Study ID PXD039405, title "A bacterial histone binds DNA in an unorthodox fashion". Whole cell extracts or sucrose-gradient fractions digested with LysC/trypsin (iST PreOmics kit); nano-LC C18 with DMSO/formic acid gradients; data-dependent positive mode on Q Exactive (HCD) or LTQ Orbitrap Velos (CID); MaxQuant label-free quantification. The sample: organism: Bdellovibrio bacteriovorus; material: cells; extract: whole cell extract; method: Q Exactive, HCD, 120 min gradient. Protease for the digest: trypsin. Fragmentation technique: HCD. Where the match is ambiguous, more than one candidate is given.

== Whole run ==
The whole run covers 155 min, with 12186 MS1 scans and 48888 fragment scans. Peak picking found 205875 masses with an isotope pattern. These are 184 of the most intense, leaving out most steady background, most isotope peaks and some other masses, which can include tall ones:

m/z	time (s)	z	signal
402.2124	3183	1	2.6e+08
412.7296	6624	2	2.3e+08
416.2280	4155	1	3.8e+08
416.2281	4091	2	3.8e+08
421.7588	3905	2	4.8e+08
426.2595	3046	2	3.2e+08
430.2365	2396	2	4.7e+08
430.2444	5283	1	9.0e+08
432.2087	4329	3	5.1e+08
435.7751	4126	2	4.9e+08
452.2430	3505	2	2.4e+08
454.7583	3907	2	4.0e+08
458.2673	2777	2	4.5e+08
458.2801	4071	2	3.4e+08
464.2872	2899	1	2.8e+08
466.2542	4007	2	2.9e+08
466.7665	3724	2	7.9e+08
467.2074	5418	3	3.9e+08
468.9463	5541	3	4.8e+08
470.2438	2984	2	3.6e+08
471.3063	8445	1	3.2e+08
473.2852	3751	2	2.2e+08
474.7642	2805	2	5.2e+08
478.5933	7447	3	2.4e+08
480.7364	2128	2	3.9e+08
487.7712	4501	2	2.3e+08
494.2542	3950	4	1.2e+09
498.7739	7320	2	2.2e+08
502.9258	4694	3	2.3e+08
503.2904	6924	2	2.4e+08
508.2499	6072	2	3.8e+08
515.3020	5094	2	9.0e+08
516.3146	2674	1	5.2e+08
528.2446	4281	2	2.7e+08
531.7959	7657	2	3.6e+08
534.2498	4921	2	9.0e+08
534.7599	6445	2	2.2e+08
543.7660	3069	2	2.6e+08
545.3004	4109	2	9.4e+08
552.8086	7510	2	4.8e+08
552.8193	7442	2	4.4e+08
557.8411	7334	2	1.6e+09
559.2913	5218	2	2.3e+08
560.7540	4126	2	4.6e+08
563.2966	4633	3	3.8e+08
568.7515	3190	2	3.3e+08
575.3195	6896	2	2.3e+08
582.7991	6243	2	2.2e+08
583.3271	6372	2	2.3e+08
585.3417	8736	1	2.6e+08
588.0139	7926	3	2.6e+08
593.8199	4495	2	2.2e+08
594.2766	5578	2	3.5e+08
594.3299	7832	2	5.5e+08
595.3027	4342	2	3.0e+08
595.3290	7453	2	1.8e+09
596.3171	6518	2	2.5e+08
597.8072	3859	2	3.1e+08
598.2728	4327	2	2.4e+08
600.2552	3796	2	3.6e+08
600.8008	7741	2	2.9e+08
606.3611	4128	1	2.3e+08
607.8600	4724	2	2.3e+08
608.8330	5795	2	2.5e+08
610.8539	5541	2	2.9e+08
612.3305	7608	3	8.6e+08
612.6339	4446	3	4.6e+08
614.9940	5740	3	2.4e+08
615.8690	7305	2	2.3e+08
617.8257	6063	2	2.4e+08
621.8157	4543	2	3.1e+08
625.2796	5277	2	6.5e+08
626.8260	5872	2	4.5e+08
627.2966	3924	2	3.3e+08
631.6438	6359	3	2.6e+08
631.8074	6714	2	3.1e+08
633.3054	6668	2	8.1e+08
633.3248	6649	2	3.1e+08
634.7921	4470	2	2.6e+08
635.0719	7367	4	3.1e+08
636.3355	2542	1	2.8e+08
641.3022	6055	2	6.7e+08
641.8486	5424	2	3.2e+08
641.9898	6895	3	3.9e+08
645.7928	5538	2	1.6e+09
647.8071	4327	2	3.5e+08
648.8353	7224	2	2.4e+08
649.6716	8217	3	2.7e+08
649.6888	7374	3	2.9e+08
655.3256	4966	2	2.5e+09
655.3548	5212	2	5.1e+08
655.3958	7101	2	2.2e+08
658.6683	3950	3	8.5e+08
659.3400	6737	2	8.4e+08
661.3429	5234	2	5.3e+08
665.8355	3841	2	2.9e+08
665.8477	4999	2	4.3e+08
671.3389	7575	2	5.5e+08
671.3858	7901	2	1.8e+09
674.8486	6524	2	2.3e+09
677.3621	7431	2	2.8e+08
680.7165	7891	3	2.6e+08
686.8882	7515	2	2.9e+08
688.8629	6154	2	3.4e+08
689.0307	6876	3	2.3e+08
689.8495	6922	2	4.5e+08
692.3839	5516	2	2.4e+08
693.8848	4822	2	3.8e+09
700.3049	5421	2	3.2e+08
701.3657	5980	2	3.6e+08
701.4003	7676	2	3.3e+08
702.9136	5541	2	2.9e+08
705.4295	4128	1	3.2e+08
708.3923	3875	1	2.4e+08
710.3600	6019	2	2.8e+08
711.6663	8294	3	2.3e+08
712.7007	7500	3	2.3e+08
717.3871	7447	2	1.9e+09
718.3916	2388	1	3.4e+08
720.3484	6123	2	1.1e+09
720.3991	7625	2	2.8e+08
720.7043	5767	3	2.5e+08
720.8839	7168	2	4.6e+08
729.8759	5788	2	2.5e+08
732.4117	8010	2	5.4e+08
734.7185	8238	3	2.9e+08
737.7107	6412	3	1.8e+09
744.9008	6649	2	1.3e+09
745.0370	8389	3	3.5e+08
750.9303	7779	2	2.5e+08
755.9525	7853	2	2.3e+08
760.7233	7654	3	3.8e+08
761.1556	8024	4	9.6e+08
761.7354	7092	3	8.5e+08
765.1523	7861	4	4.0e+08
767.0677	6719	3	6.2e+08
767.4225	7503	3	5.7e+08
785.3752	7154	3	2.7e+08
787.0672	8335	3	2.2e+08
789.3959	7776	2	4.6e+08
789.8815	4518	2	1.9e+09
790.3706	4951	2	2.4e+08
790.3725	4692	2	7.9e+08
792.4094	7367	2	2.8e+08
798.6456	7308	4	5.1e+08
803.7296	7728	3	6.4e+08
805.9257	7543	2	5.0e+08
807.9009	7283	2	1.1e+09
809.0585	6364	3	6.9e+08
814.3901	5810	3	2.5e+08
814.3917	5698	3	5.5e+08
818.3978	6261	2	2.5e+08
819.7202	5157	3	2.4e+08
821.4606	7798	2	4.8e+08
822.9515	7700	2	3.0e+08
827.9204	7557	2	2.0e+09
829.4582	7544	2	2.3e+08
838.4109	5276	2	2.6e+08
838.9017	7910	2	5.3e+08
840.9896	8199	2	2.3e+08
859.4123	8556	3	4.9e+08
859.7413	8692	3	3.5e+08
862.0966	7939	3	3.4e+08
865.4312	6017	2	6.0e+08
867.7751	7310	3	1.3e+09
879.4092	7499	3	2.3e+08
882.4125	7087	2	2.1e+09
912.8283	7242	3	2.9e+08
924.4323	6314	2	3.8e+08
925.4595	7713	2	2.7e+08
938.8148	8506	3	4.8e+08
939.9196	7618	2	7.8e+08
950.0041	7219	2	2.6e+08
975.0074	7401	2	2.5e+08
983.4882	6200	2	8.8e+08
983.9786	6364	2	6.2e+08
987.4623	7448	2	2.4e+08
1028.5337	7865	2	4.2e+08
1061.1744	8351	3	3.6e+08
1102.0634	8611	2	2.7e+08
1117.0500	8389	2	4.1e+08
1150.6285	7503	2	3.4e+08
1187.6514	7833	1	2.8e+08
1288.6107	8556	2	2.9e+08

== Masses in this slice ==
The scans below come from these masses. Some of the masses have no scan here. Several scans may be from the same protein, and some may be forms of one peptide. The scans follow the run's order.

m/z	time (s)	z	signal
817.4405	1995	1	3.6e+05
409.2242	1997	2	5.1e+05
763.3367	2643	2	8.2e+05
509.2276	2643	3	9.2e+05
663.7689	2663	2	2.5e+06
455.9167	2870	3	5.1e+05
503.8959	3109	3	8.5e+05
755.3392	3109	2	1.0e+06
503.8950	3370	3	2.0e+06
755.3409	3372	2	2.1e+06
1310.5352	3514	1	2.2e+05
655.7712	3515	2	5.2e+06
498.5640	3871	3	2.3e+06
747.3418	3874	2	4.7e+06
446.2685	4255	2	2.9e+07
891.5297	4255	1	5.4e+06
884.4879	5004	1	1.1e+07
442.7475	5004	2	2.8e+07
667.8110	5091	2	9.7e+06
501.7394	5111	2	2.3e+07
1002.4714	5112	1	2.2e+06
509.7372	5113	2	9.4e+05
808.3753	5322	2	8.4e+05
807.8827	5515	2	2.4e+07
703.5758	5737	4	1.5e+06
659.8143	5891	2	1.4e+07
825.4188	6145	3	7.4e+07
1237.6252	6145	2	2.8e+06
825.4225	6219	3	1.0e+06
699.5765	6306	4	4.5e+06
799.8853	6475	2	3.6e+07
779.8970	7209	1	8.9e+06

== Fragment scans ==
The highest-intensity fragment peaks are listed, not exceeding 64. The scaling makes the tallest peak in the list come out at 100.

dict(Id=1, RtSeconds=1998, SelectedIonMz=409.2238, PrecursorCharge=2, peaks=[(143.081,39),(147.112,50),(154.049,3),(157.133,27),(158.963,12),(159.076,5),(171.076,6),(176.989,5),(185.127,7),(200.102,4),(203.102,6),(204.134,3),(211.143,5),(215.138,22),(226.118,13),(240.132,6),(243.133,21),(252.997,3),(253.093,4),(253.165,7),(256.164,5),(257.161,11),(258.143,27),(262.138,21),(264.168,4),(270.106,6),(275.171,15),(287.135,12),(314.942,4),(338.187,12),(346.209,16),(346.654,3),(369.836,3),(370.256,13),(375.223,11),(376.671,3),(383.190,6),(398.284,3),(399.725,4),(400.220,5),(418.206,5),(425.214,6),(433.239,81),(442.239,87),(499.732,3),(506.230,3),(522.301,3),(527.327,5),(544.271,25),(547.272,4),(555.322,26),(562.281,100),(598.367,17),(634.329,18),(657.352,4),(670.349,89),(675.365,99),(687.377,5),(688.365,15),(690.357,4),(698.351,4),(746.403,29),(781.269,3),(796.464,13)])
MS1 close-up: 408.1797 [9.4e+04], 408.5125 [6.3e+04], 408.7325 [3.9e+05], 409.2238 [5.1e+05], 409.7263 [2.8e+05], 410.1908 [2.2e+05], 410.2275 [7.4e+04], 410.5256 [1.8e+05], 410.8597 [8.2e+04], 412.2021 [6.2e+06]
Identified fragments:
| m/z | ion |
|---|---|
| 147.112 | y1 |
| 275.171 | y2 |
| 346.209 | y3 |
| 433.239 | y4 |
| 562.281 | y5 |
| 675.365 | y6 |
| 338.187 | y6 2+ |
| 746.403 | y7 |
| 143.081 | b2 |
| 256.164 | b3 |
| 257.161 | y2-H2O |
| 258.143 | y2-NH3 |
| 544.271 | y5-H2O |
| 657.352 | y6-H2O |
| 400.220 | precursor-H2O 2+ |
| 157.133 | int(AL-CO) |
| 159.076 | int(SA) |
| 185.127 | int(AL) |
| 200.102 | int(AQ) |
| 215.138 | int(LE-CO) |
| 243.133 | int(LE) |
| 287.135 | int(SAQ) |
Proposed sequence: AALESAQK
Chance of being right: 99%
Could also be: none

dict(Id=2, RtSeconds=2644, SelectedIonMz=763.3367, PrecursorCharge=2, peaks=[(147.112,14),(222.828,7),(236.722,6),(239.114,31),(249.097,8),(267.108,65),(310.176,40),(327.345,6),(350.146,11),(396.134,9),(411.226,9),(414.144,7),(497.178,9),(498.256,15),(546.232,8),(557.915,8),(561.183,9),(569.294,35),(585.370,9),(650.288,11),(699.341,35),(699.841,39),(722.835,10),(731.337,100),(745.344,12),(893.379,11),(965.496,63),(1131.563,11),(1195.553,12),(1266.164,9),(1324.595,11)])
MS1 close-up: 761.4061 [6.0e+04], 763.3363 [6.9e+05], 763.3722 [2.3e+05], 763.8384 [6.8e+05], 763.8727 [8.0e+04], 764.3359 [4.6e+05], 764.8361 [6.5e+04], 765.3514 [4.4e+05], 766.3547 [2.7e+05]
Identified fragments:
| m/z | ion |
|---|---|
| 147.112 | y1 |
| 310.176 | y2 |
| 411.226 | y3 |
| 498.256 | y4 |
| 569.294 | y5 |
| 965.496 | y9 |
| 267.108 | b2 |
| 414.144 | b3 |
| 561.183 | b4 |
| 249.097 | b2-H2O |
| 350.146 | b3-CH4SO |
| 396.134 | b3-H2O |
| 497.178 | b4-CH4SO |
| 893.379 | b8-CH4SO |
| 239.114 | a2 |
| 731.337 | precursor-CH4SO 2+ |
Proposed sequence: HEM(+15.99)M(+15.99)PAVEASTYK
Chance of being right: 99%
Could also be: none

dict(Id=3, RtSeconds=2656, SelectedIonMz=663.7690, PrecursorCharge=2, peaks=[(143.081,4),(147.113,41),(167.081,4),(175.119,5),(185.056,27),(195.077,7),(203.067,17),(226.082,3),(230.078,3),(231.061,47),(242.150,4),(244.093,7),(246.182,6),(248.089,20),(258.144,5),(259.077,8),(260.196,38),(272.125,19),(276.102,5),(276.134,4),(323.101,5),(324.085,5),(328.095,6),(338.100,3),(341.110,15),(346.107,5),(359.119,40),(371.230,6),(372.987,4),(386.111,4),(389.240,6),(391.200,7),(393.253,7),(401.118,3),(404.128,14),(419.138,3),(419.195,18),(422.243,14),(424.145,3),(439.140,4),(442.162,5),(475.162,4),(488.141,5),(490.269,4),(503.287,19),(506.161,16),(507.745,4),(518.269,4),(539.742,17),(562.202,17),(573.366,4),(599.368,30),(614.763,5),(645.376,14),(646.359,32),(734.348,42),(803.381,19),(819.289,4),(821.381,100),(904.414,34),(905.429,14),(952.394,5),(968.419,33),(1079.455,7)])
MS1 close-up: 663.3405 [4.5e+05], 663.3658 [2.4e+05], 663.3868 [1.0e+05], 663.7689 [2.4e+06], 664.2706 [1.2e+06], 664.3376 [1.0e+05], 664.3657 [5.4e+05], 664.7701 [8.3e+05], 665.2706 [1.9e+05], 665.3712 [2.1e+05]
Identified fragments:
| m/z | ion |
|---|---|
| 147.113 | y1 |
| 260.196 | y2 |
| 389.240 | y3 |
| 503.287 | y4 |
| 734.348 | y6 |
| 821.381 | y7 |
| 968.419 | y8 |
| 231.061 | b2 |
| 359.119 | b3 |
| 506.161 | b4 |
| 371.230 | y3-H2O |
| 803.381 | y7-H2O |
| 904.414 | y8-CH4SO |
| 1079.455 | y9-NH3 |
| 539.742 | y9-H2O 2+ |
| 341.110 | b3-H2O |
| 488.141 | b4-H2O |
| 203.067 | a2 |
| 244.093 | int(DQ) |
| 276.102 | int(QM(+15.99)) |
| 475.162 | int(AC(+57.02)NE) |
Proposed sequence: DDQM(+15.99)SAC(+57.02)NEIK
Chance of being right: 99%
Could also be: none

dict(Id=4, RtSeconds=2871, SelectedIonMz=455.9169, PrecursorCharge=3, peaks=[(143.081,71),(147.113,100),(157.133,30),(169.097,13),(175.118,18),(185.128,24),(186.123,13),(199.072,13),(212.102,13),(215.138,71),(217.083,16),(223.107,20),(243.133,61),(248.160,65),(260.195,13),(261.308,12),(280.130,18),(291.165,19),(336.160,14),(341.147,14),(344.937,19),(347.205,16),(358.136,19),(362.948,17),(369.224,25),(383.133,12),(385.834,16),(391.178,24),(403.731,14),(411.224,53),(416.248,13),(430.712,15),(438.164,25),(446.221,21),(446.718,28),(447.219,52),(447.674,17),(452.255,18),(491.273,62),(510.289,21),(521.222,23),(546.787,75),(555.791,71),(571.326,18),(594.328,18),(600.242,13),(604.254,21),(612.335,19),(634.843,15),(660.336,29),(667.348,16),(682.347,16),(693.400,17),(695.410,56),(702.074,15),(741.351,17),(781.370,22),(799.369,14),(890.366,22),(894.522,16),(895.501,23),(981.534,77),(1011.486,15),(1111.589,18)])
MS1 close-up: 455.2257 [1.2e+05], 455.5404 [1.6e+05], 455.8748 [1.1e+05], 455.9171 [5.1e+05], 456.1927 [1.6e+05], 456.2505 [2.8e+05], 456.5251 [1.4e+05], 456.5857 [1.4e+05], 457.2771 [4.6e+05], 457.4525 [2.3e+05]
Against scan 1, the neutral mass is about 548.30 Da heavier. The peaks in common include scan 1's b2 and y1. Moved by the same mass, divided by the ion's charge: that scan's y4 to 981.534 (y8 here), y6 2+ to 612.335 (y10 2+ here).
Identified fragments:
| m/z | ion |
|---|---|
| 147.113 | y1 |
| 248.160 | y2 |
| 411.224 | y3 |
| 510.289 | y4 |
| 695.410 | y5 |
| 981.534 | y8 |
| 491.273 | y8 2+ |
| 555.791 | y9 2+ |
| 612.335 | y10 2+ |
| 143.081 | b2 |
| 546.787 | y9-H2O 2+ |
Proposed sequence: AALESAQK(+57.02)VYTK
Chance of being right: 90%
Could also be: none

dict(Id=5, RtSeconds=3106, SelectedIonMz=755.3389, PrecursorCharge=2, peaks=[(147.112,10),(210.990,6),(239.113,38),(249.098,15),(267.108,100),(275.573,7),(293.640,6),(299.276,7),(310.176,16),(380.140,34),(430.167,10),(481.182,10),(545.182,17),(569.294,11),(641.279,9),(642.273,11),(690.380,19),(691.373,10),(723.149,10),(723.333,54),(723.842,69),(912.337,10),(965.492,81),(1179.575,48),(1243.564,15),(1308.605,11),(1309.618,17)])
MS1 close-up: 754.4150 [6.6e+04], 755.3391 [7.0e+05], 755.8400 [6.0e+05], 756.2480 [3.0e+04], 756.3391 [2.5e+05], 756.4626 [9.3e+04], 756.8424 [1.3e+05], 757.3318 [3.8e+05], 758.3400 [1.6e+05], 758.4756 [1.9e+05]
Compared with scan 2, this peptide measures about 16.00 Da lighter. Recurring here: that scan's b2, y1, y2, y5 and y9. Moved by the same mass: that scan's b4 to 545.182.
Identified fragments:
| m/z | ion |
|---|---|
| 147.112 | y1 |
| 310.176 | y2 |
| 569.294 | y5 |
| 965.492 | y9 |
| 1243.564 | y11 |
| 267.108 | b2 |
| 545.182 | b4 |
| 1179.575 | y11-CH4SO |
| 1308.605 | y12-CH4SO |
| 249.098 | b2-H2O |
| 380.140 | b3-H2O |
| 481.182 | b4-CH4SO |
| 239.113 | a2 |
| 723.333 | precursor-CH4SO 2+ |
| 723.842 | precursor-CH4SO 2+ 13C |
| 1309.618 | y12-CH4SO 13C |
Proposed sequence: HEMM(+15.99)PAVEASTYK
Chance of being right: 85%
Could also be: HEM(+15.99)MPAVEASTYK - 5%

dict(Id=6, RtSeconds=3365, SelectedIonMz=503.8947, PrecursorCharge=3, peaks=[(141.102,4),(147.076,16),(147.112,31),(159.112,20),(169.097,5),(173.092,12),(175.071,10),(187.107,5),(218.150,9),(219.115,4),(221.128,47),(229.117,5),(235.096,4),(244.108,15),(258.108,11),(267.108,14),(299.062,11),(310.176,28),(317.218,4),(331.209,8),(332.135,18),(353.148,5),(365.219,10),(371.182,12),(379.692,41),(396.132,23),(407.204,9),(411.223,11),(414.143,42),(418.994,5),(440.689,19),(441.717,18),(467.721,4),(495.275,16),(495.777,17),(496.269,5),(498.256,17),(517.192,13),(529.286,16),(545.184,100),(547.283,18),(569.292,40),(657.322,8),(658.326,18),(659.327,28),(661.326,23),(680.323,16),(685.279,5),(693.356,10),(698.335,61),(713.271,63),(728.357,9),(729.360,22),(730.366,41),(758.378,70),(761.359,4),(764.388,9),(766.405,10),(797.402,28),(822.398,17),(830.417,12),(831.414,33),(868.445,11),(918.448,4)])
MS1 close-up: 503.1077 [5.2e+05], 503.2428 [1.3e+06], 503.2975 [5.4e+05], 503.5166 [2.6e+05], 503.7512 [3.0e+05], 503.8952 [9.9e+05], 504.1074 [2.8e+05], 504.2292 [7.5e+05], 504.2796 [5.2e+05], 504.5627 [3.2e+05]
Same neutral mass as scan 5, at another charge, but 4 min later. A modification may sit on another residue here, which would move the fragments between the two sites. Recurring here: that scan's b2, b4, y1, y2 and y5.
Identified fragments:
| m/z | ion |
|---|---|
| 147.112 | y1 |
| 310.176 | y2 |
| 411.223 | y3 |
| 498.256 | y4 |
| 569.292 | y5 |
| 698.335 | y6 |
| 797.402 | y7 |
| 868.445 | y8 |
| 267.108 | b2 |
| 414.143 | b3 |
| 545.184 | b4 |
| 713.271 | b6 |
| 147.076 | y2-NH3 2+ |
| 680.323 | y6-H2O |
| 396.132 | b3-H2O |
| 517.192 | a4 |
| 685.279 | a6 |
| 141.102 | int(PA-CO) |
| 169.097 | int(PA) |
| 229.117 | int(VE) |
Proposed sequence: HEM(+15.99)MPAVEASTYK
Chance of being right: 99%
Could also be: none

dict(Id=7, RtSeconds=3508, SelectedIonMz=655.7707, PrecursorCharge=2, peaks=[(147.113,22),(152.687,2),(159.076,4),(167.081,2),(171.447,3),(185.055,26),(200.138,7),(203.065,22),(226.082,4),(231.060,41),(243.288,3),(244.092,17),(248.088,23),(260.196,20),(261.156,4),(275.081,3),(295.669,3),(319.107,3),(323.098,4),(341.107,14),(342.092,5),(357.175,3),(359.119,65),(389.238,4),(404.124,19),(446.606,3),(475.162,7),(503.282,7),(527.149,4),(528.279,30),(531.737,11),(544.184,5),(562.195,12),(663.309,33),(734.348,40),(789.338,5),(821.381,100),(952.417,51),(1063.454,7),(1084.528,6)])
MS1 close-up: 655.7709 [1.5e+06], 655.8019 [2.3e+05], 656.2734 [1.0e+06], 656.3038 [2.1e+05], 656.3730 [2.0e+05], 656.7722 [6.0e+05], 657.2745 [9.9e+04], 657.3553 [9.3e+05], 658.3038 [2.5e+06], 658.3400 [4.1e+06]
Against scan 3, the neutral mass is about 16.00 Da lighter. Recurring here: scan 3's b2, b3, y1, y2, y3, y4, y6 and y7. Moved by the same mass: scan 3's y8 to 952.417.
Identified fragments:
| m/z | ion |
|---|---|
| 147.113 | y1 |
| 260.196 | y2 |
| 389.238 | y3 |
| 503.282 | y4 |
| 663.309 | y5 |
| 734.348 | y6 |
| 821.381 | y7 |
| 952.417 | y8 |
| 231.060 | b2 |
| 359.119 | b3 |
| 1063.454 | y9-NH3 |
| 531.737 | y9-H2O 2+ |
| 341.107 | b3-H2O |
| 342.092 | b3-NH3 |
| 203.065 | a2 |
| 159.076 | int(SA) |
| 244.092 | int(DQ) |
| 275.081 | int(C(+57.02)N) |
| 319.107 | int(SAC(+57.02)) |
| 357.175 | int(NEI) |
| 404.124 | int(C(+57.02)NE) |
| 475.162 | int(AC(+57.02)NE) |
Proposed sequence: DDQMSAC(+57.02)NEIK
Chance of being right: 99%
Could also be: none

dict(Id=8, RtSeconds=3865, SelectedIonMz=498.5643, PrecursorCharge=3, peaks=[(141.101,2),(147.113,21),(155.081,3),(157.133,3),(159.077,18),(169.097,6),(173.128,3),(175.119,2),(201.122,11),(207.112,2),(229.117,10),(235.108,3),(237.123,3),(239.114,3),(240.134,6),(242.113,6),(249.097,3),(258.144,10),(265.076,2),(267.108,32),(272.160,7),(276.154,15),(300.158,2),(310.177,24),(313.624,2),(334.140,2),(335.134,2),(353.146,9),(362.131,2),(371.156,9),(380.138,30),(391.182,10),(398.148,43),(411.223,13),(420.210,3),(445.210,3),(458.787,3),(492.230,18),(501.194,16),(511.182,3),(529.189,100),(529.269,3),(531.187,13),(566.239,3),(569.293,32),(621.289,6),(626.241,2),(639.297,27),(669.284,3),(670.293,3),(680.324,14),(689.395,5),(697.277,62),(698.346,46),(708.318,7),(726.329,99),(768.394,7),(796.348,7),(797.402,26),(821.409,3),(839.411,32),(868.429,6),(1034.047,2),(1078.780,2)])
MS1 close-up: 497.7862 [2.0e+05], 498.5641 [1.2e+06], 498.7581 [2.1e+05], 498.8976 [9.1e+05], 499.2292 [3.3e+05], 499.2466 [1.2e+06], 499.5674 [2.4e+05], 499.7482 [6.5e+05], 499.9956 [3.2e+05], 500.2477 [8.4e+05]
Compared with scan 6, this peptide measures about 15.99 Da lighter. Recurring here: that scan's b2, y1, y2, y3, y5 and y7. Shifted by that mass: scan 6's b3 to 398.148, b4 to 529.189, b6 to 697.277.
Identified fragments:
| m/z | ion |
|---|---|
| 147.113 | y1 |
| 310.177 | y2 |
| 411.223 | y3 |
| 569.293 | y5 |
| 797.402 | y7 |
| 267.108 | b2 |
| 398.148 | b3 |
| 529.189 | b4 |
| 626.241 | b5 |
| 313.624 | b5 2+ |
| 697.277 | b6 |
| 796.348 | b7 |
| 680.324 | y6-H2O |
| 670.293 | y12-NH3 2+ |
| 249.097 | b2-H2O |
| 380.138 | b3-H2O |
| 511.182 | b4-H2O |
| 239.114 | a2 |
| 501.194 | a4 |
| 669.284 | a6 |
| 141.101 | int(PA-CO) |
| 159.077 | int(AS) |
| 169.097 | int(PA) |
| 201.122 | int(VE-CO) |
| 229.117 | int(VE) |
Proposed sequence: HEMMPAVEASTYK
Chance of being right: 99%
Could also be: none

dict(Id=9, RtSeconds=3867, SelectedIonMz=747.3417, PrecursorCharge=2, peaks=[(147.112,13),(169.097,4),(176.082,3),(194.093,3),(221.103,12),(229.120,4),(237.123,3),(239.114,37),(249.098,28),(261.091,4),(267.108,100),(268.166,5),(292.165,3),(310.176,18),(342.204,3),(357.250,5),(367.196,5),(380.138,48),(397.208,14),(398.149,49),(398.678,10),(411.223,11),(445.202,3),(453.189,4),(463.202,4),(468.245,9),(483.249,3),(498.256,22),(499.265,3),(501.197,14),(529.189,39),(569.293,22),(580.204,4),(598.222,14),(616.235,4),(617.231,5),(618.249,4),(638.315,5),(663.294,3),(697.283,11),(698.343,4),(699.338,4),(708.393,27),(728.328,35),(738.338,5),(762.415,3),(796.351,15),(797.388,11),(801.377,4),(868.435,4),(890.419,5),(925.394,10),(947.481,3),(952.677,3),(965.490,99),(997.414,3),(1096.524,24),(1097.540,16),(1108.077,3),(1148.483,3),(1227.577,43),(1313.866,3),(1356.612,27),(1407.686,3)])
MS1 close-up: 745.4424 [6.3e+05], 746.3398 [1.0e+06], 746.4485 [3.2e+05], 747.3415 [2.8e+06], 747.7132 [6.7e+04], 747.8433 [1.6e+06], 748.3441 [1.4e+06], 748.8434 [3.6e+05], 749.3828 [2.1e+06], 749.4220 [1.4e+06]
Same neutral mass as scan 8, in a different charge state and at about the same time. Shared peaks include that scan's b3, b4, b6, b7, y1, y2, y3 and y5.
Identified fragments:
| m/z | ion |
|---|---|
| 147.112 | y1 |
| 310.176 | y2 |
| 411.223 | y3 |
| 498.256 | y4 |
| 569.293 | y5 |
| 698.343 | y6 |
| 868.435 | y8 |
| 965.490 | y9 |
| 483.249 | y9 2+ |
| 1096.524 | y10 |
| 1227.577 | y11 |
| 1356.612 | y12 |
| 267.108 | b2 |
| 398.149 | b3 |
| 529.189 | b4 |
| 697.283 | b6 |
| 796.351 | b7 |
| 398.678 | b7 2+ |
| 925.394 | b8 |
| 463.202 | b8 2+ |
| 292.165 | y2-H2O |
| 947.481 | y9-H2O |
| 249.098 | b2-H2O |
| 380.138 | b3-H2O |
| 239.114 | a2 |
| 501.197 | a4 |
| 738.338 | precursor-H2O 2+ |
| 169.097 | int(PA) |
| 229.120 | int(VE) |
| 261.091 | int(EM) |
| 268.166 | int(PAV) |
| 397.208 | int(PAVE) |
| 468.245 | int(PAVEA) |
Proposed sequence: HEMMPAVEASTYK
Chance of being right: 99%
Could also be: none

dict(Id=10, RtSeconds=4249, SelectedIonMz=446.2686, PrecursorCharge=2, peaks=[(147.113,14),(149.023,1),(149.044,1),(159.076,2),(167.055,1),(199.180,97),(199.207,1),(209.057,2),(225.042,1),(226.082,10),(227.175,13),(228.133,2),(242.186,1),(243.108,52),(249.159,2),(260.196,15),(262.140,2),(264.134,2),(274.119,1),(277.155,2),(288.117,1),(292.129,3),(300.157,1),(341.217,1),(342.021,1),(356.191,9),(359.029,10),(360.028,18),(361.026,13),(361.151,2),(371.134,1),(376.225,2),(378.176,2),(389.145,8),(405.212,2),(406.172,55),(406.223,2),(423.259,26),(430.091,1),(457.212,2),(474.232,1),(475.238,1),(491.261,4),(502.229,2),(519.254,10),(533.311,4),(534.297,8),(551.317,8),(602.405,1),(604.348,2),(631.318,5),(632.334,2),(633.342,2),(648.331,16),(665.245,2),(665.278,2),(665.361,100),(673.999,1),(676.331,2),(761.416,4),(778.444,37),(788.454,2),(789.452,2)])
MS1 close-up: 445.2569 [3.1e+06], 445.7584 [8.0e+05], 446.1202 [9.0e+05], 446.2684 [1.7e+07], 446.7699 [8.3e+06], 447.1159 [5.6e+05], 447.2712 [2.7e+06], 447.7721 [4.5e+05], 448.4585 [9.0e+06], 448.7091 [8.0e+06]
Identified fragments:
| m/z | ion |
|---|---|
| 147.113 | y1 |
| 260.196 | y2 |
| 423.259 | y3 |
| 551.317 | y4 |
| 665.361 | y5 |
| 778.444 | y6 |
| 227.175 | b2 |
| 341.217 | b3 |
| 632.334 | b5 |
| 242.186 | y2-H2O |
| 533.311 | y4-H2O |
| 534.297 | y4-NH3 |
| 648.331 | y5-NH3 |
| 761.416 | y6-NH3 |
| 199.180 | a2 |
| 604.348 | a5 |
| 228.133 | int(IN) |
| 243.108 | int(NQ) |
| 249.159 | int(YL-CO) |
| 264.134 | int(QY-CO) |
| 277.155 | int(YL) |
| 292.129 | int(QY) |
| 356.191 | int(INQ) |
| 405.212 | int(QYL) |
| 406.172 | int(NQY) |
| 519.254 | int(INQY) |
Proposed sequence: LINQYLK
Chance of being right: 99%
Could also be: none

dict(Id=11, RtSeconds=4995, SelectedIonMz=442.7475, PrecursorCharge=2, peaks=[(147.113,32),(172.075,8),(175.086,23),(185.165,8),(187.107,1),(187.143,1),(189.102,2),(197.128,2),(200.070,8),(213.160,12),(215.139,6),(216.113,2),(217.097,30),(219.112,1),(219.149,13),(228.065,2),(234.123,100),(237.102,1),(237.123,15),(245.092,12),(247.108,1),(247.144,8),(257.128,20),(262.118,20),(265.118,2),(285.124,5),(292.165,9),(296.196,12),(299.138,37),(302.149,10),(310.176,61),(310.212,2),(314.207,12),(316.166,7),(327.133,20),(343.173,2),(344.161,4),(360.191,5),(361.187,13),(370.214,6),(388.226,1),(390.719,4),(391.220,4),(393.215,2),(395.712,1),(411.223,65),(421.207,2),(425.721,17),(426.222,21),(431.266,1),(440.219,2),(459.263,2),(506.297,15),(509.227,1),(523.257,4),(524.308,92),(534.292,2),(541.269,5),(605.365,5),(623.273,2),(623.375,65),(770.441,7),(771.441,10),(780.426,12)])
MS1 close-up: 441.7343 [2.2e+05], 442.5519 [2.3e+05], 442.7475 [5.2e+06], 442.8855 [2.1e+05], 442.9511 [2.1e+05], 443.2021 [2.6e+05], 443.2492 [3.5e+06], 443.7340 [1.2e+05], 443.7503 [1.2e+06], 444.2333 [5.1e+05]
Identified fragments:
| m/z | ion |
|---|---|
| 147.113 | y1 |
| 310.176 | y2 |
| 411.223 | y3 |
| 524.308 | y4 |
| 623.375 | y5 |
| 770.441 | y6 |
| 262.118 | b2 |
| 361.187 | b3 |
| 292.165 | y2-H2O |
| 393.215 | y3-H2O |
| 506.297 | y4-H2O |
| 605.365 | y5-H2O |
| 245.092 | b2-NH3 |
| 343.173 | b3-H2O |
| 344.161 | b3-NH3 |
| 234.123 | a2 |
| 185.165 | int(VL-CO) |
| 187.143 | int(LT-CO) |
| 197.128 | int(LT-H2O) |
| 213.160 | int(VL) |
| 215.139 | int(LT) |
| 219.149 | int(FV-CO) |
| 237.123 | int(TY-CO) |
| 247.108 | int(TY-H2O) |
| 247.144 | int(FV) |
| 265.118 | int(TY) |
| 296.196 | int(VLT-H2O) |
| 314.207 | int(VLT) |
Proposed sequence: NFVLTYK
Chance of being right: 99%
Could also be: none

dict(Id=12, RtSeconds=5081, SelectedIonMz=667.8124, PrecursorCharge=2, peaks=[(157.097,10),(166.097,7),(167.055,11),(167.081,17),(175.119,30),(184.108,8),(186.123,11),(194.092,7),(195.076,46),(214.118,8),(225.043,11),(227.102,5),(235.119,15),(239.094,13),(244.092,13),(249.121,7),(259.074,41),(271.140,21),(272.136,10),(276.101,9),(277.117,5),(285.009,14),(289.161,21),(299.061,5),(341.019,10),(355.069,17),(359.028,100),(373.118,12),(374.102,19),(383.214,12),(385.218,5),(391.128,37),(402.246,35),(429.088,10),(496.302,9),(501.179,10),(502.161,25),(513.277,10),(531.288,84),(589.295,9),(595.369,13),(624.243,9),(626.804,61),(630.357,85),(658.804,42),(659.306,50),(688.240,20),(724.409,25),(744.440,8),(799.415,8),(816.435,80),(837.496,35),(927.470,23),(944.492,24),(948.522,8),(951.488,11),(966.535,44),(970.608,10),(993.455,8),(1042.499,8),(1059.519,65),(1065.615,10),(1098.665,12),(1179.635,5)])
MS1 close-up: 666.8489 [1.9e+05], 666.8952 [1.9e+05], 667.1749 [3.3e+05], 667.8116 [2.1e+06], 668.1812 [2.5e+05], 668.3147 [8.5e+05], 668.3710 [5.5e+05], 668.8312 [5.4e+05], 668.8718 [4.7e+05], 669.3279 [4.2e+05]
Identified fragments:
| m/z | ion |
|---|---|
| 175.119 | y1 |
| 289.161 | y2 |
| 402.246 | y3 |
| 531.288 | y4 |
| 630.357 | y5 |
| 816.435 | y6 |
| 944.492 | y7 |
| 1059.519 | y8 |
| 276.101 | b2 |
| 391.128 | b3 |
| 272.136 | y2-NH3 |
| 385.218 | y3-NH3 |
| 513.277 | y4-H2O |
| 799.415 | y6-NH3 |
| 927.470 | y7-NH3 |
| 1042.499 | y8-NH3 |
| 259.074 | b2-NH3 |
| 373.118 | b3-H2O |
| 374.102 | b3-NH3 |
| 501.179 | b4-H2O |
| 502.161 | b4-NH3 |
| 688.240 | b5-NH3 |
| 658.804 | precursor-H2O 2+ |
| 244.092 | int(DQ) |
| 659.306 | precursor-H2O 2+ 13C |
Proposed sequence: QM(+15.99)DQWVELNR
Chance of being right: 99%
Could also be: none
Likely co-fragmented peptide: GVNVEIEVLAHR, 2+, precursor 668.37. Ions: b2 157.097, b3 271.140, y3 383.214, y4 496.302, y5 595.369, y6 724.409, y7 837.496, y8 966.535

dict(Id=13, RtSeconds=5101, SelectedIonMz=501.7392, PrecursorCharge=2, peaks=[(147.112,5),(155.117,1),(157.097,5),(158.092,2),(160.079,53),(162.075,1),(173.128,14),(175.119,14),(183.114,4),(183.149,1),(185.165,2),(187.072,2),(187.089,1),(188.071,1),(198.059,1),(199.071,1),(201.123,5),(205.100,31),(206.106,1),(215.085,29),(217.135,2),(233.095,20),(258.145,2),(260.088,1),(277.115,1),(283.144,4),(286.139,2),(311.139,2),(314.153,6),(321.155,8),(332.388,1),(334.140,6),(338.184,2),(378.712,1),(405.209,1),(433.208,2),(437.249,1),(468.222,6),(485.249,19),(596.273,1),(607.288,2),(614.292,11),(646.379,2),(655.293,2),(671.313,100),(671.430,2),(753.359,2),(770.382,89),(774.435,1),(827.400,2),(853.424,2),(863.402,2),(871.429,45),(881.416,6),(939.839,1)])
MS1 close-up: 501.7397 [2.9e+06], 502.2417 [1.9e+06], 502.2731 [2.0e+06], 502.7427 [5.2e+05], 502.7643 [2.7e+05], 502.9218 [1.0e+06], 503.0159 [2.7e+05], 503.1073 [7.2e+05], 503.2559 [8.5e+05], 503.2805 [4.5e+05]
Identified fragments:
| m/z | ion |
|---|---|
| 175.119 | y1 |
| 338.184 | y2 |
| 485.249 | y3 |
| 614.292 | y4 |
| 671.313 | y5 |
| 770.382 | y6 |
| 871.429 | y7 |
| 233.095 | b2 |
| 158.092 | y1-NH3 |
| 321.155 | y2-NH3 |
| 468.222 | y3-NH3 |
| 753.359 | y6-NH3 |
| 853.424 | y7-H2O |
| 215.085 | b2-H2O |
| 314.153 | b3-H2O |
| 205.100 | a2 |
| 157.097 | int(VG) |
| 173.128 | int(TV-CO) |
| 183.114 | int(TV-H2O) |
| 187.072 | int(GE) |
| 201.123 | int(TV) |
| 258.145 | int(TVG) |
| 277.115 | int(EF) |
| 283.144 | int(FY-CO) |
| 286.139 | int(VGE) |
| 311.139 | int(FY) |
| 334.140 | int(GEF) |
| 433.208 | int(VGEF) |
| 206.106 | a2 13C |
Proposed sequence: MTVGEFYR
Chance of being right: 99%
Could also be: none

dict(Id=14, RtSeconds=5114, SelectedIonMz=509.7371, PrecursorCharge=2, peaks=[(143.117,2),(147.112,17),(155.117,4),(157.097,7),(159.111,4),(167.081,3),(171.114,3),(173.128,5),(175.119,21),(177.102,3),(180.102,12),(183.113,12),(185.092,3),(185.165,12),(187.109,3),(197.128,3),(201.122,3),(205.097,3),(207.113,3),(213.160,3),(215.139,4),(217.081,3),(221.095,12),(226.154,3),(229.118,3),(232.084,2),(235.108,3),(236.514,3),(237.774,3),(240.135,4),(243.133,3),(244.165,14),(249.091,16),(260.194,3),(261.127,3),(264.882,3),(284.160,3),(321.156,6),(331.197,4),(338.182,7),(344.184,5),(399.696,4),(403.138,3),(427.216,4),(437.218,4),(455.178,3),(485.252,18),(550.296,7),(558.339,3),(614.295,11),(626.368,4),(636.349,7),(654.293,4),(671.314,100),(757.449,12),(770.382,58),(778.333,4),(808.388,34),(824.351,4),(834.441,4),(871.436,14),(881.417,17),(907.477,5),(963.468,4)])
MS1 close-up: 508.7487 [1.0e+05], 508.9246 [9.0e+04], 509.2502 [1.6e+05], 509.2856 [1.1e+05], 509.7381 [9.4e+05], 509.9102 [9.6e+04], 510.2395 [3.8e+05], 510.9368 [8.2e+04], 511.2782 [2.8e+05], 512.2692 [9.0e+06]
Relative to scan 13, the neutral mass is about 16.00 Da heavier. Shared peaks include scan 13's y1, y2, y3, y4, y5, y6 and y7. Shifted by that mass: that scan's b2 to 249.091.
Identified fragments:
| m/z | ion |
|---|---|
| 175.119 | y1 |
| 338.182 | y2 |
| 485.252 | y3 |
| 614.295 | y4 |
| 671.314 | y5 |
| 770.382 | y6 |
| 871.436 | y7 |
| 249.091 | b2 |
| 321.156 | y2-NH3 |
| 654.293 | y5-NH3 |
| 427.216 | y7-H2O 2+ |
| 185.092 | b2-CH4SO |
| 284.160 | b3-CH4SO |
| 221.095 | a2 |
| 157.097 | int(VG) |
| 173.128 | int(TV-CO) |
| 183.113 | int(TV-H2O) |
| 201.122 | int(TV) |
Proposed sequence: M(+15.99)TVGEFYR
Chance of being right: 99%
Could also be: none

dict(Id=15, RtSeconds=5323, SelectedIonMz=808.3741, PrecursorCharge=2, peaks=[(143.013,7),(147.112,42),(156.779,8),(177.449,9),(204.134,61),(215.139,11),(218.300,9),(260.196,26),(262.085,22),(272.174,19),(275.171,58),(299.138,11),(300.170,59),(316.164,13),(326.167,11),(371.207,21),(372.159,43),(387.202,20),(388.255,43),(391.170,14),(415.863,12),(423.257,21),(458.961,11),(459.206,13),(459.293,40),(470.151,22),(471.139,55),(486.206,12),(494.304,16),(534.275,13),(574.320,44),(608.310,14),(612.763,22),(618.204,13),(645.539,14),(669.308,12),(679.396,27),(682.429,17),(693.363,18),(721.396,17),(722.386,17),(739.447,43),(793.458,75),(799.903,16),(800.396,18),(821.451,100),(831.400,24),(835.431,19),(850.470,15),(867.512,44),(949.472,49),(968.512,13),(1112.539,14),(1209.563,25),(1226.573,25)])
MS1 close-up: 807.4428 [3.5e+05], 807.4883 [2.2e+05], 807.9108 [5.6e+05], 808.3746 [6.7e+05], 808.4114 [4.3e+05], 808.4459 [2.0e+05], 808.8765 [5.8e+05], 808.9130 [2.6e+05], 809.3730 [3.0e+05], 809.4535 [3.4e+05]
Identified fragments:
| m/z | ion |
|---|---|
| 147.112 | y1 |
| 204.134 | y2 |
| 275.171 | y3 |
| 388.255 | y4 |
| 459.293 | y5 |
| 574.320 | y6 |
| 835.431 | y8 |
| 949.472 | y9 |
| 1112.539 | y10 |
| 1226.573 | y11 |
| 1209.563 | y11-NH3 |
| 372.159 | b3-H2O |
| 486.206 | b4-H2O |
| 215.139 | a2 |
Proposed sequence: ELM(+15.99)NYNNFN(+0.98)AIAGK
Chance of being right: 99%
Could also be: none

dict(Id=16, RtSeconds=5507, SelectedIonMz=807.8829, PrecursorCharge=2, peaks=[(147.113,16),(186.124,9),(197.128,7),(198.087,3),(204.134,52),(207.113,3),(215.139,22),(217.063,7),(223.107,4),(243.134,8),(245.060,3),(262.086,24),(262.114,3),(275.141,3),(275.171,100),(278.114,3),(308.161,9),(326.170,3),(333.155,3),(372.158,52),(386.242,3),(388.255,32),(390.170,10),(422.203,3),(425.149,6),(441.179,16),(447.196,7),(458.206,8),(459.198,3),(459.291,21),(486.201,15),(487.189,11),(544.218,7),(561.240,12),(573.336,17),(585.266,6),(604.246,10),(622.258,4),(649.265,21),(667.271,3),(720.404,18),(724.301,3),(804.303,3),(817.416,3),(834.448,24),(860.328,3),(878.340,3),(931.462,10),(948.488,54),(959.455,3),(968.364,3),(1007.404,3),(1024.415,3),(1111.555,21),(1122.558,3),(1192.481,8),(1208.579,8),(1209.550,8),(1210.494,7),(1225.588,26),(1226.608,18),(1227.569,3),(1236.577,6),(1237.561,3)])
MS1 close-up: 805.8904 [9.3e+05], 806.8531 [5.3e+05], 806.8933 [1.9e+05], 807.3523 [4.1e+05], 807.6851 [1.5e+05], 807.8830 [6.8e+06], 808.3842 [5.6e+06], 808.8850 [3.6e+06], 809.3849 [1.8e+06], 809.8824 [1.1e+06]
Relative to scan 15, this peptide measures about 0.98 Da lighter. Recurring here: scan 15's y1, y2, y3, y4 and y5. Moved by the same mass: that scan's y6 to 573.336, y8 to 834.448, y9 to 948.488, y10 to 1111.555, y11 to 1225.588.
Identified fragments:
| m/z | ion |
|---|---|
| 147.113 | y1 |
| 204.134 | y2 |
| 275.171 | y3 |
| 388.255 | y4 |
| 459.291 | y5 |
| 573.336 | y6 |
| 720.404 | y7 |
| 834.448 | y8 |
| 948.488 | y9 |
| 1111.555 | y10 |
| 1225.588 | y11 |
| 243.134 | b2 |
| 390.170 | b3 |
| 667.271 | b5 |
| 186.124 | y2-H2O |
| 817.416 | y8-NH3 |
| 931.462 | y9-NH3 |
| 1208.579 | y11-NH3 |
| 326.170 | b3-CH4SO |
| 372.158 | b3-H2O |
| 486.201 | b4-H2O |
| 487.189 | b4-NH3 |
| 649.265 | b5-H2O |
| 878.340 | b7-NH3 |
| 1024.415 | b8-H2O |
| 1210.494 | b10-NH3 |
| 215.139 | a2 |
| 262.086 | int(M(+15.99)N) |
| 278.114 | int(NY) |
| 333.155 | int(FNA) |
| 425.149 | int(M(+15.99)NY) |
| 447.196 | int(NFNA) |
Proposed sequence: ELM(+15.99)NYNNFNAIAGK
Chance of being right: 99%
Could also be: none

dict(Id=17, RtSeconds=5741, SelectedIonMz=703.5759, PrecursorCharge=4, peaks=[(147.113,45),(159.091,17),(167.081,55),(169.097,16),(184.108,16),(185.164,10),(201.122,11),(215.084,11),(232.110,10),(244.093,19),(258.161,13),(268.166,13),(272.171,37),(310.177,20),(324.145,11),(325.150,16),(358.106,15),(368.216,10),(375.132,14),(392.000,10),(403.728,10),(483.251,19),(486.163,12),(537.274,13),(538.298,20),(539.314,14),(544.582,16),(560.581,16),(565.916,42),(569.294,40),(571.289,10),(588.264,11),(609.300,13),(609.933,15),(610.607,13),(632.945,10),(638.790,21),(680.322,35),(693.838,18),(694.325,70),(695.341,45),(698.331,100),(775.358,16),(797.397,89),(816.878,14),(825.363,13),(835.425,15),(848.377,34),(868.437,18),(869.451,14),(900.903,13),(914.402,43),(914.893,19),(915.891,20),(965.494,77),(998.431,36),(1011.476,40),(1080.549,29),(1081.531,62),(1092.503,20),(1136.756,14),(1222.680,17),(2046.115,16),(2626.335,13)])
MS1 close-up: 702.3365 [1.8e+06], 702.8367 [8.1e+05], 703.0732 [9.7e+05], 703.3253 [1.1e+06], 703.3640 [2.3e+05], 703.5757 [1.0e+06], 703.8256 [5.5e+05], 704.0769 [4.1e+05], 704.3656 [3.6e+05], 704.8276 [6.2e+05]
Identified fragments:
| m/z | ion |
|---|---|
| 147.113 | y1 |
| 310.177 | y2 |
| 569.294 | y5 |
| 698.331 | y6 |
| 797.397 | y7 |
| 868.437 | y8 |
| 965.494 | y9 |
| 483.251 | y9 2+ |
| 1011.476 | y17 2+ |
| 375.132 | b3 |
| 680.322 | y6-H2O |
| 358.106 | b3-NH3 |
| 486.163 | b4-NH3 |
| 848.377 | b13-H2O 2+ |
| 998.431 | b16-NH3 2+ |
| 232.110 | a2 |
| 169.097 | int(PA) |
| 244.093 | int(DQ) |
| 268.166 | int(PAV) |
| 159.091 | imm. W |
Proposed sequence: QMDQWVELNRHEM(+15.99)MPAVEASTYK at M+2
Chance of being right: 45%
Could also be: QMDQWVELNRHEMM(+15.99)PAVEASTYK at M+2 - 40%

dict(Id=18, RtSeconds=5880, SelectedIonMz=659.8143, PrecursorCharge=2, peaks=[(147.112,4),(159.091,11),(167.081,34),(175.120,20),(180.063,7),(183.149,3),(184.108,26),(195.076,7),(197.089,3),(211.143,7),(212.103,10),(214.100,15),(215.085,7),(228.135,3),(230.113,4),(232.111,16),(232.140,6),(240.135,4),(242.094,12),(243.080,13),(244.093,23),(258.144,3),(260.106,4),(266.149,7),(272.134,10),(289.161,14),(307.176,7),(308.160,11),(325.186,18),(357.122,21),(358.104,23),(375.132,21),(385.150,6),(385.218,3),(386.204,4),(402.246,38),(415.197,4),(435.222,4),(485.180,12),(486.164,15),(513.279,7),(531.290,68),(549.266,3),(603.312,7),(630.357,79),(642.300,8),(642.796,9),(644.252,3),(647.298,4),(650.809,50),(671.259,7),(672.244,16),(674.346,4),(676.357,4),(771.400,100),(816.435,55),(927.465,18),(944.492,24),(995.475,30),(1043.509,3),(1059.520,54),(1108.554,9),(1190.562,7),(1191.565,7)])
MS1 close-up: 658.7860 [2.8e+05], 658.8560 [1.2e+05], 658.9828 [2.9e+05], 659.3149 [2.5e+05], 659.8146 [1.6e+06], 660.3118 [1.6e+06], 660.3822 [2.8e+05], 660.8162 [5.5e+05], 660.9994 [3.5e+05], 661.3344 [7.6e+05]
Compared with scan 12, the neutral mass is about 16.00 Da lighter. Recurring here: that scan's y1, y2, y3, y4, y5, y6, y7 and y8. Shifted by that mass: scan 12's b2 to 260.106, b3 to 375.132.
Identified fragments:
| m/z | ion |
|---|---|
| 175.120 | y1 |
| 289.161 | y2 |
| 402.246 | y3 |
| 531.290 | y4 |
| 630.357 | y5 |
| 816.435 | y6 |
| 944.492 | y7 |
| 1059.520 | y8 |
| 1190.562 | y9 |
| 260.106 | b2 |
| 375.132 | b3 |
| 272.134 | y2-NH3 |
| 385.218 | y3-NH3 |
| 513.279 | y4-H2O |
| 927.465 | y7-NH3 |
| 242.094 | b2-H2O |
| 243.080 | b2-NH3 |
| 357.122 | b3-H2O |
| 358.104 | b3-NH3 |
| 485.180 | b4-H2O |
| 486.164 | b4-NH3 |
| 671.259 | b5-H2O |
| 672.244 | b5-NH3 |
| 232.111 | a2 |
| 650.809 | precursor-H2O 2+ |
| 228.135 | int(LN) |
| 244.093 | int(DQ) |
| 415.197 | int(WVE) |
| 159.091 | imm. W |
| 1191.565 | y9 13C |
Proposed sequence: QMDQWVELNR
Chance of being right: 99%
Could also be: none

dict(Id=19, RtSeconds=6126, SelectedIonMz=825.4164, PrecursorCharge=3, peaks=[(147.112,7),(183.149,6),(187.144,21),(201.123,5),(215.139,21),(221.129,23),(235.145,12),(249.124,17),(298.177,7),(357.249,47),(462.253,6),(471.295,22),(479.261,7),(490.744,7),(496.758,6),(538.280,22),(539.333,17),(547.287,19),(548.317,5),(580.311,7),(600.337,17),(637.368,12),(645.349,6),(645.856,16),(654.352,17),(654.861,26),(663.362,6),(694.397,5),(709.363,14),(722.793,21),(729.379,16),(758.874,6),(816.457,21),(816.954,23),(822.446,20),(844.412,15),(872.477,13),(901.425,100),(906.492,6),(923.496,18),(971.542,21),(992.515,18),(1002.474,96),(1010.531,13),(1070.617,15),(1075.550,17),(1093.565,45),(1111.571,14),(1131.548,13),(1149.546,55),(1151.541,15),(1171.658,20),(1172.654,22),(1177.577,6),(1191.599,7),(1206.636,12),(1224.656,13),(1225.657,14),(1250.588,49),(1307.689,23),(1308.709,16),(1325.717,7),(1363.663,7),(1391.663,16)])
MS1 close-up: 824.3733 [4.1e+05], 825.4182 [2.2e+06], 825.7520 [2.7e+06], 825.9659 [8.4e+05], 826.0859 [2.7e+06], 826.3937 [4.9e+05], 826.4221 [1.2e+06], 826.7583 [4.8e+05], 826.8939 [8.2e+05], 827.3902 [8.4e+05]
Identified fragments:
| m/z | ion |
|---|---|
| 147.112 | y1 |
| 357.249 | y3 |
| 471.295 | y4 |
| 600.337 | y5 |
| 729.379 | y6 |
| 844.412 | y7 |
| 901.425 | y8 |
| 1002.474 | y9 |
| 1149.546 | y10 |
| 1250.588 | y11 |
| 1363.663 | y12 |
| 215.139 | b2 |
| 637.368 | b6 |
| 694.397 | b7 |
| 822.446 | b8 |
| 923.496 | b9 |
| 462.253 | b9 2+ |
| 1010.531 | b10 |
| 1111.571 | b11 |
| 1224.656 | b12 |
| 1325.717 | b13 |
| 663.362 | b13 2+ |
| 1131.548 | y10-H2O |
| 548.317 | b5-H2O |
| 992.515 | b10-H2O |
| 496.758 | b10-H2O 2+ |
| 1093.565 | b11-H2O |
| 547.287 | b11-H2O 2+ |
| 1206.636 | b12-H2O |
| 1307.689 | b13-H2O |
| 654.352 | b13-H2O 2+ |
| 187.144 | a2 |
| 221.129 | int(TF-CO) |
| 249.124 | int(TF) |
| 1225.657 | b12 13C |
Proposed sequence: LTLTHAGQTSTLTFTGDEENPLK
Chance of being right: 99%
Could also be: none

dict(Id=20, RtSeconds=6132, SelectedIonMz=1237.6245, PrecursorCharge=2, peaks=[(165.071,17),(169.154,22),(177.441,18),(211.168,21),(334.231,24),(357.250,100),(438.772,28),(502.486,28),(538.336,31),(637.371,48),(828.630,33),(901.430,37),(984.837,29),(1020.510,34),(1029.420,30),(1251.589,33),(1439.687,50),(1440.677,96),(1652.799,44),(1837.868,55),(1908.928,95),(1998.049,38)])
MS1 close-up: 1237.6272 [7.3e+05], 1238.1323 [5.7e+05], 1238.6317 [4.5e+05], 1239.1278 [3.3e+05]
The same neutral mass as scan 19, in a different charge state and at about the same time. Shared peaks include that scan's b6, y3 and y8.
Identified fragments:
| m/z | ion |
|---|---|
| 357.250 | y3 |
| 901.430 | y8 |
| 1652.799 | y15 |
| 1837.868 | y17 |
| 1908.928 | y18 |
| 637.371 | b6 |
Proposed sequence: LTLTHAGQTSTLTFTGDEENPLK
Chance of being right: 60%
Could also be: none

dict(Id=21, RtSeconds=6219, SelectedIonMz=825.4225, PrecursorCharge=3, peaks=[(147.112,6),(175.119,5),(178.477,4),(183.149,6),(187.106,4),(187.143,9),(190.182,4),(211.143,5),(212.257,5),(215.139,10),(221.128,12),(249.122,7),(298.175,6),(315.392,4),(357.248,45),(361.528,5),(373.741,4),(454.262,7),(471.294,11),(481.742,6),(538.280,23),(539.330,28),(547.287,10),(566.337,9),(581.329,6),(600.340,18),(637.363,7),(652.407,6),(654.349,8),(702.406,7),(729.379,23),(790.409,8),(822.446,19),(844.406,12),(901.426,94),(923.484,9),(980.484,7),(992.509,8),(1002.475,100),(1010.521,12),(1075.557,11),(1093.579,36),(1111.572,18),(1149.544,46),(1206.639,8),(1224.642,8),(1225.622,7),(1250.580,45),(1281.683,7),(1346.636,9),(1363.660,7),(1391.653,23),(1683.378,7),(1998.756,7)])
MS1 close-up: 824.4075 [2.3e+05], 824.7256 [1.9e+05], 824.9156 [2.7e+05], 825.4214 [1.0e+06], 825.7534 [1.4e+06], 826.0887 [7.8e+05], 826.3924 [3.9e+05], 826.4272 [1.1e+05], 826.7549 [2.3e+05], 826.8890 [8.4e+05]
The same precursor as scan 19, but 2 min later. Recurring here: scan 19's y5, y6, y7, y8, y9, y10, y11 and y12.
Identified fragments:
| m/z | ion |
|---|---|
| 147.112 | y1 |
| 357.248 | y3 |
| 471.294 | y4 |
| 600.340 | y5 |
| 729.379 | y6 |
| 844.406 | y7 |
| 901.426 | y8 |
| 1002.475 | y9 |
| 1149.544 | y10 |
| 1250.580 | y11 |
| 1363.660 | y12 |
| 215.139 | b2 |
| 566.337 | b5 |
| 637.363 | b6 |
| 822.446 | b8 |
| 923.484 | b9 |
| 1010.521 | b10 |
| 1111.572 | b11 |
| 1224.642 | b12 |
| 454.262 | y4-NH3 |
| 1346.636 | y12-NH3 |
| 992.509 | b10-H2O |
| 1093.579 | b11-H2O |
| 547.287 | b11-H2O 2+ |
| 1206.639 | b12-H2O |
| 654.349 | b13-H2O 2+ |
| 187.143 | a2 |
| 183.149 | int(PL-CO) |
| 211.143 | int(PL) |
| 221.128 | int(TF-CO) |
| 249.122 | int(TF) |
Proposed sequence: LTLTHAGQTSTLTFTGDEENPLK
Chance of being right: 99%
Could also be: none

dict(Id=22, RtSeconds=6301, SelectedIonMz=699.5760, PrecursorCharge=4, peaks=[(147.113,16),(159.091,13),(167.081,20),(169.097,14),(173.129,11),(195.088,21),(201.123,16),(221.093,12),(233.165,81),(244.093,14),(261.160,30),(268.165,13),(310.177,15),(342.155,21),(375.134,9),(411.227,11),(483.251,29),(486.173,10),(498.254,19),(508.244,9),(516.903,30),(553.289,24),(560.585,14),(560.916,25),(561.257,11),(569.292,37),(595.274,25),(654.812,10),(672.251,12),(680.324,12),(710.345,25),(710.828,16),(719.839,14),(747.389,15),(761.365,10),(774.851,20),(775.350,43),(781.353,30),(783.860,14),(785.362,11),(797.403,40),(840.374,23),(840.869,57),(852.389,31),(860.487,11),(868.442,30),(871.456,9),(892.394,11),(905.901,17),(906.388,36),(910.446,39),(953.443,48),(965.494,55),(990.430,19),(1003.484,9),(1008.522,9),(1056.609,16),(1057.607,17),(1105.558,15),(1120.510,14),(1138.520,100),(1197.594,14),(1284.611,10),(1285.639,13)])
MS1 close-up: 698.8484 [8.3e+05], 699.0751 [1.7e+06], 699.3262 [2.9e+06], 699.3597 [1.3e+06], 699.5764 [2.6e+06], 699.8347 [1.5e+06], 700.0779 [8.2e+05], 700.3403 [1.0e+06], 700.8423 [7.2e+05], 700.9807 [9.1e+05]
Identified fragments:
| m/z | ion |
|---|---|
| 147.113 | y1 |
| 310.177 | y2 |
| 411.227 | y3 |
| 498.254 | y4 |
| 569.292 | y5 |
| 797.403 | y7 |
| 868.442 | y8 |
| 965.494 | y9 |
| 483.251 | y9 2+ |
| 1003.484 | y17 2+ |
| 375.134 | b3 |
| 783.860 | b12 2+ |
| 680.324 | y6-H2O |
| 672.251 | b5-NH3 |
| 710.828 | b11-NH3 2+ |
| 774.851 | b12-H2O 2+ |
| 775.350 | b12-NH3 2+ |
| 840.374 | b13-H2O 2+ |
| 840.869 | b13-NH3 2+ |
| 905.901 | b14-H2O 2+ |
| 906.388 | b14-NH3 2+ |
| 990.430 | b16-NH3 2+ |
| 169.097 | int(PA) |
| 244.093 | int(DQ) |
| 268.165 | int(PAV) |
| 159.091 | imm. W |
Proposed sequence: QMDQWVELNRHEMMPAVEASTYK at M+2
Chance of being right: 99%
Could also be: none

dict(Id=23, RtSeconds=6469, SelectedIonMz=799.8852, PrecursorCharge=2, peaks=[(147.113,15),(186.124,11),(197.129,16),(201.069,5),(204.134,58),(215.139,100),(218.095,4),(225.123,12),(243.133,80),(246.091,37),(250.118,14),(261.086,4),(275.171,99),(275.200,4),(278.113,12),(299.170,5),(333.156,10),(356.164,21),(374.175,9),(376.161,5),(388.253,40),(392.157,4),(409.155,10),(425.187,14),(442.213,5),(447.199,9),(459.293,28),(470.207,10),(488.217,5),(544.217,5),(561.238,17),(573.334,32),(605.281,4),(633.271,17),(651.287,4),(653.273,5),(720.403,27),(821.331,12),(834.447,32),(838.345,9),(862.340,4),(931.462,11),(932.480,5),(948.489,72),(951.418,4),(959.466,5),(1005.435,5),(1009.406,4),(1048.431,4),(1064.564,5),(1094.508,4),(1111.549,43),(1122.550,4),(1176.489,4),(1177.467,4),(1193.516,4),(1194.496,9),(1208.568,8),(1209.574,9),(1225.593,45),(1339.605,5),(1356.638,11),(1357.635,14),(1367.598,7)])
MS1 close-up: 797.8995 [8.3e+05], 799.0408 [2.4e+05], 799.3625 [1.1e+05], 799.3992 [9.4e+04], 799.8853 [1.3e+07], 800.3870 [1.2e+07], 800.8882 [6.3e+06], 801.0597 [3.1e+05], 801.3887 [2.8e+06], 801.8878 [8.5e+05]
Relative to scan 16, the neutral mass is about 16.00 Da lighter. The peaks in common include that scan's y4, y5, y6, y7, y8, y9, y10 and y11. Shifted by that mass: scan 16's b3 to 374.175, b5 to 651.287.
Identified fragments:
| m/z | ion |
|---|---|
| 147.113 | y1 |
| 204.134 | y2 |
| 275.171 | y3 |
| 388.253 | y4 |
| 459.293 | y5 |
| 573.334 | y6 |
| 720.403 | y7 |
| 834.447 | y8 |
| 948.489 | y9 |
| 1111.549 | y10 |
| 1225.593 | y11 |
| 1356.638 | y12 |
| 243.133 | b2 |
| 374.175 | b3 |
| 488.217 | b4 |
| 651.287 | b5 |
| 186.124 | y2-H2O |
| 931.462 | y9-NH3 |
| 1208.568 | y11-NH3 |
| 1339.605 | y12-NH3 |
| 225.123 | b2-H2O |
| 356.164 | b3-H2O |
| 470.207 | b4-H2O |
| 633.271 | b5-H2O |
| 862.340 | b7-NH3 |
| 1009.406 | b8-NH3 |
| 1194.496 | b10-NH3 |
| 215.139 | a2 |
| 218.095 | int(MN-CO) |
| 246.091 | int(MN) |
| 250.118 | int(NY-CO) |
| 278.113 | int(NY) |
| 299.170 | int(NAI) |
| 333.156 | int(FNA) |
| 376.161 | int(NNF) |
| 392.157 | int(NYN) |
| 409.155 | int(MNY) |
| 447.199 | int(NFNA) |
| 1209.574 | y11-NH3 13C |
| 1357.635 | y12 13C |
Proposed sequence: ELMNYNNFNAIAGK
Chance of being right: 99%
Could also be: none

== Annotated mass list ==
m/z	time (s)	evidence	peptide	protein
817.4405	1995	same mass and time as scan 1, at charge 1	AALESAQK	Uncharacterized protein (Q6MLF3)
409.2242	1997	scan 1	AALESAQK	Uncharacterized protein (Q6MLF3)
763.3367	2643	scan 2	HEM(+15.99)M(+15.99)PAVEASTYK	Uncharacterized protein (Q6MLF3)
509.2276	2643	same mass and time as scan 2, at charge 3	HEM(+15.99)M(+15.99)PAVEASTYK	Uncharacterized protein (Q6MLF3)
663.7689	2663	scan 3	DDQM(+15.99)SAC(+57.02)NEIK	Uncharacterized protein (Q6MLF3)
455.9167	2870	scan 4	AALESAQK(+57.02)VYTK	Uncharacterized protein (Q6MLF3)
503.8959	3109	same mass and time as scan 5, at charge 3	HEMM(+15.99)PAVEASTYK (site uncertain)	Uncharacterized protein (Q6MLF3)
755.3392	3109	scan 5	HEMM(+15.99)PAVEASTYK (site uncertain)	Uncharacterized protein (Q6MLF3)
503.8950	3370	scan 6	HEM(+15.99)MPAVEASTYK	Uncharacterized protein (Q6MLF3)
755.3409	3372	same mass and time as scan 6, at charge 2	HEM(+15.99)MPAVEASTYK	Uncharacterized protein (Q6MLF3)
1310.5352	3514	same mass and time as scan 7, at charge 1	DDQMSAC(+57.02)NEIK	Uncharacterized protein (Q6MLF3)
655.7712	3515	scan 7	DDQMSAC(+57.02)NEIK	Uncharacterized protein (Q6MLF3)
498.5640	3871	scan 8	HEMMPAVEASTYK	Uncharacterized protein (Q6MLF3)
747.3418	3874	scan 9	HEMMPAVEASTYK	Uncharacterized protein (Q6MLF3)
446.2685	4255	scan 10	LINQYLK	Uncharacterized protein (Q6MLF3)
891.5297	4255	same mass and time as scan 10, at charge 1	LINQYLK	Uncharacterized protein (Q6MLF3)
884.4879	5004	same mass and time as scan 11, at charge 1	NFVLTYK	Uncharacterized protein (Q6MLF3)
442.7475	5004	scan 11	NFVLTYK	Uncharacterized protein (Q6MLF3)
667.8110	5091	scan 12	QM(+15.99)DQWVELNR	Uncharacterized protein (Q6MLF3)
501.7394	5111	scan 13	MTVGEFYR	Uncharacterized protein (Q6MLF3)
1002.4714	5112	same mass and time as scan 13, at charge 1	MTVGEFYR	Uncharacterized protein (Q6MLF3)
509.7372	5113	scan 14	M(+15.99)TVGEFYR	Uncharacterized protein (Q6MLF3)
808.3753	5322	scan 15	ELM(+15.99)NYNNFN(+0.98)AIAGK	Uncharacterized protein (Q6MLF3)
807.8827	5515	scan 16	ELM(+15.99)NYNNFNAIAGK	Uncharacterized protein (Q6MLF3)
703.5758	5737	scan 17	QMDQWVELNRHEM(+15.99)MPAVEASTYK at M+2 (site uncertain)	Uncharacterized protein (Q6MLF3)
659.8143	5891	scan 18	QMDQWVELNR	Uncharacterized protein (Q6MLF3)
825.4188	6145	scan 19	LTLTHAGQTSTLTFTGDEENPLK	Uncharacterized protein (Q6MLF3)
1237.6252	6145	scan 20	LTLTHAGQTSTLTFTGDEENPLK (uncertain)	Uncharacterized protein (Q6MLF3), if the peptide is right
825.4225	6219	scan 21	LTLTHAGQTSTLTFTGDEENPLK	Uncharacterized protein (Q6MLF3)
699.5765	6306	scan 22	QMDQWVELNRHEMMPAVEASTYK at M+2	Uncharacterized protein (Q6MLF3)
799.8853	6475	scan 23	ELMNYNNFNAIAGK	Uncharacterized protein (Q6MLF3)
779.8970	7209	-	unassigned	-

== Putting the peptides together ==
- Scans 1, 2, 3, 4, 5, 6, 7, 8, 9, 10, 11, 12, 13, 14, 15, 16, 17, 18, 19, 21, 22 and 23: 11 peptides of Uncharacterized protein (Bd2058, Q6MLF3). These scans cover residues 52-58, 67-74, 87-109, 119-141, 151-164, 187-193, 212-223 and 413-423 of its 621 residues. Scan 20 may belong here too.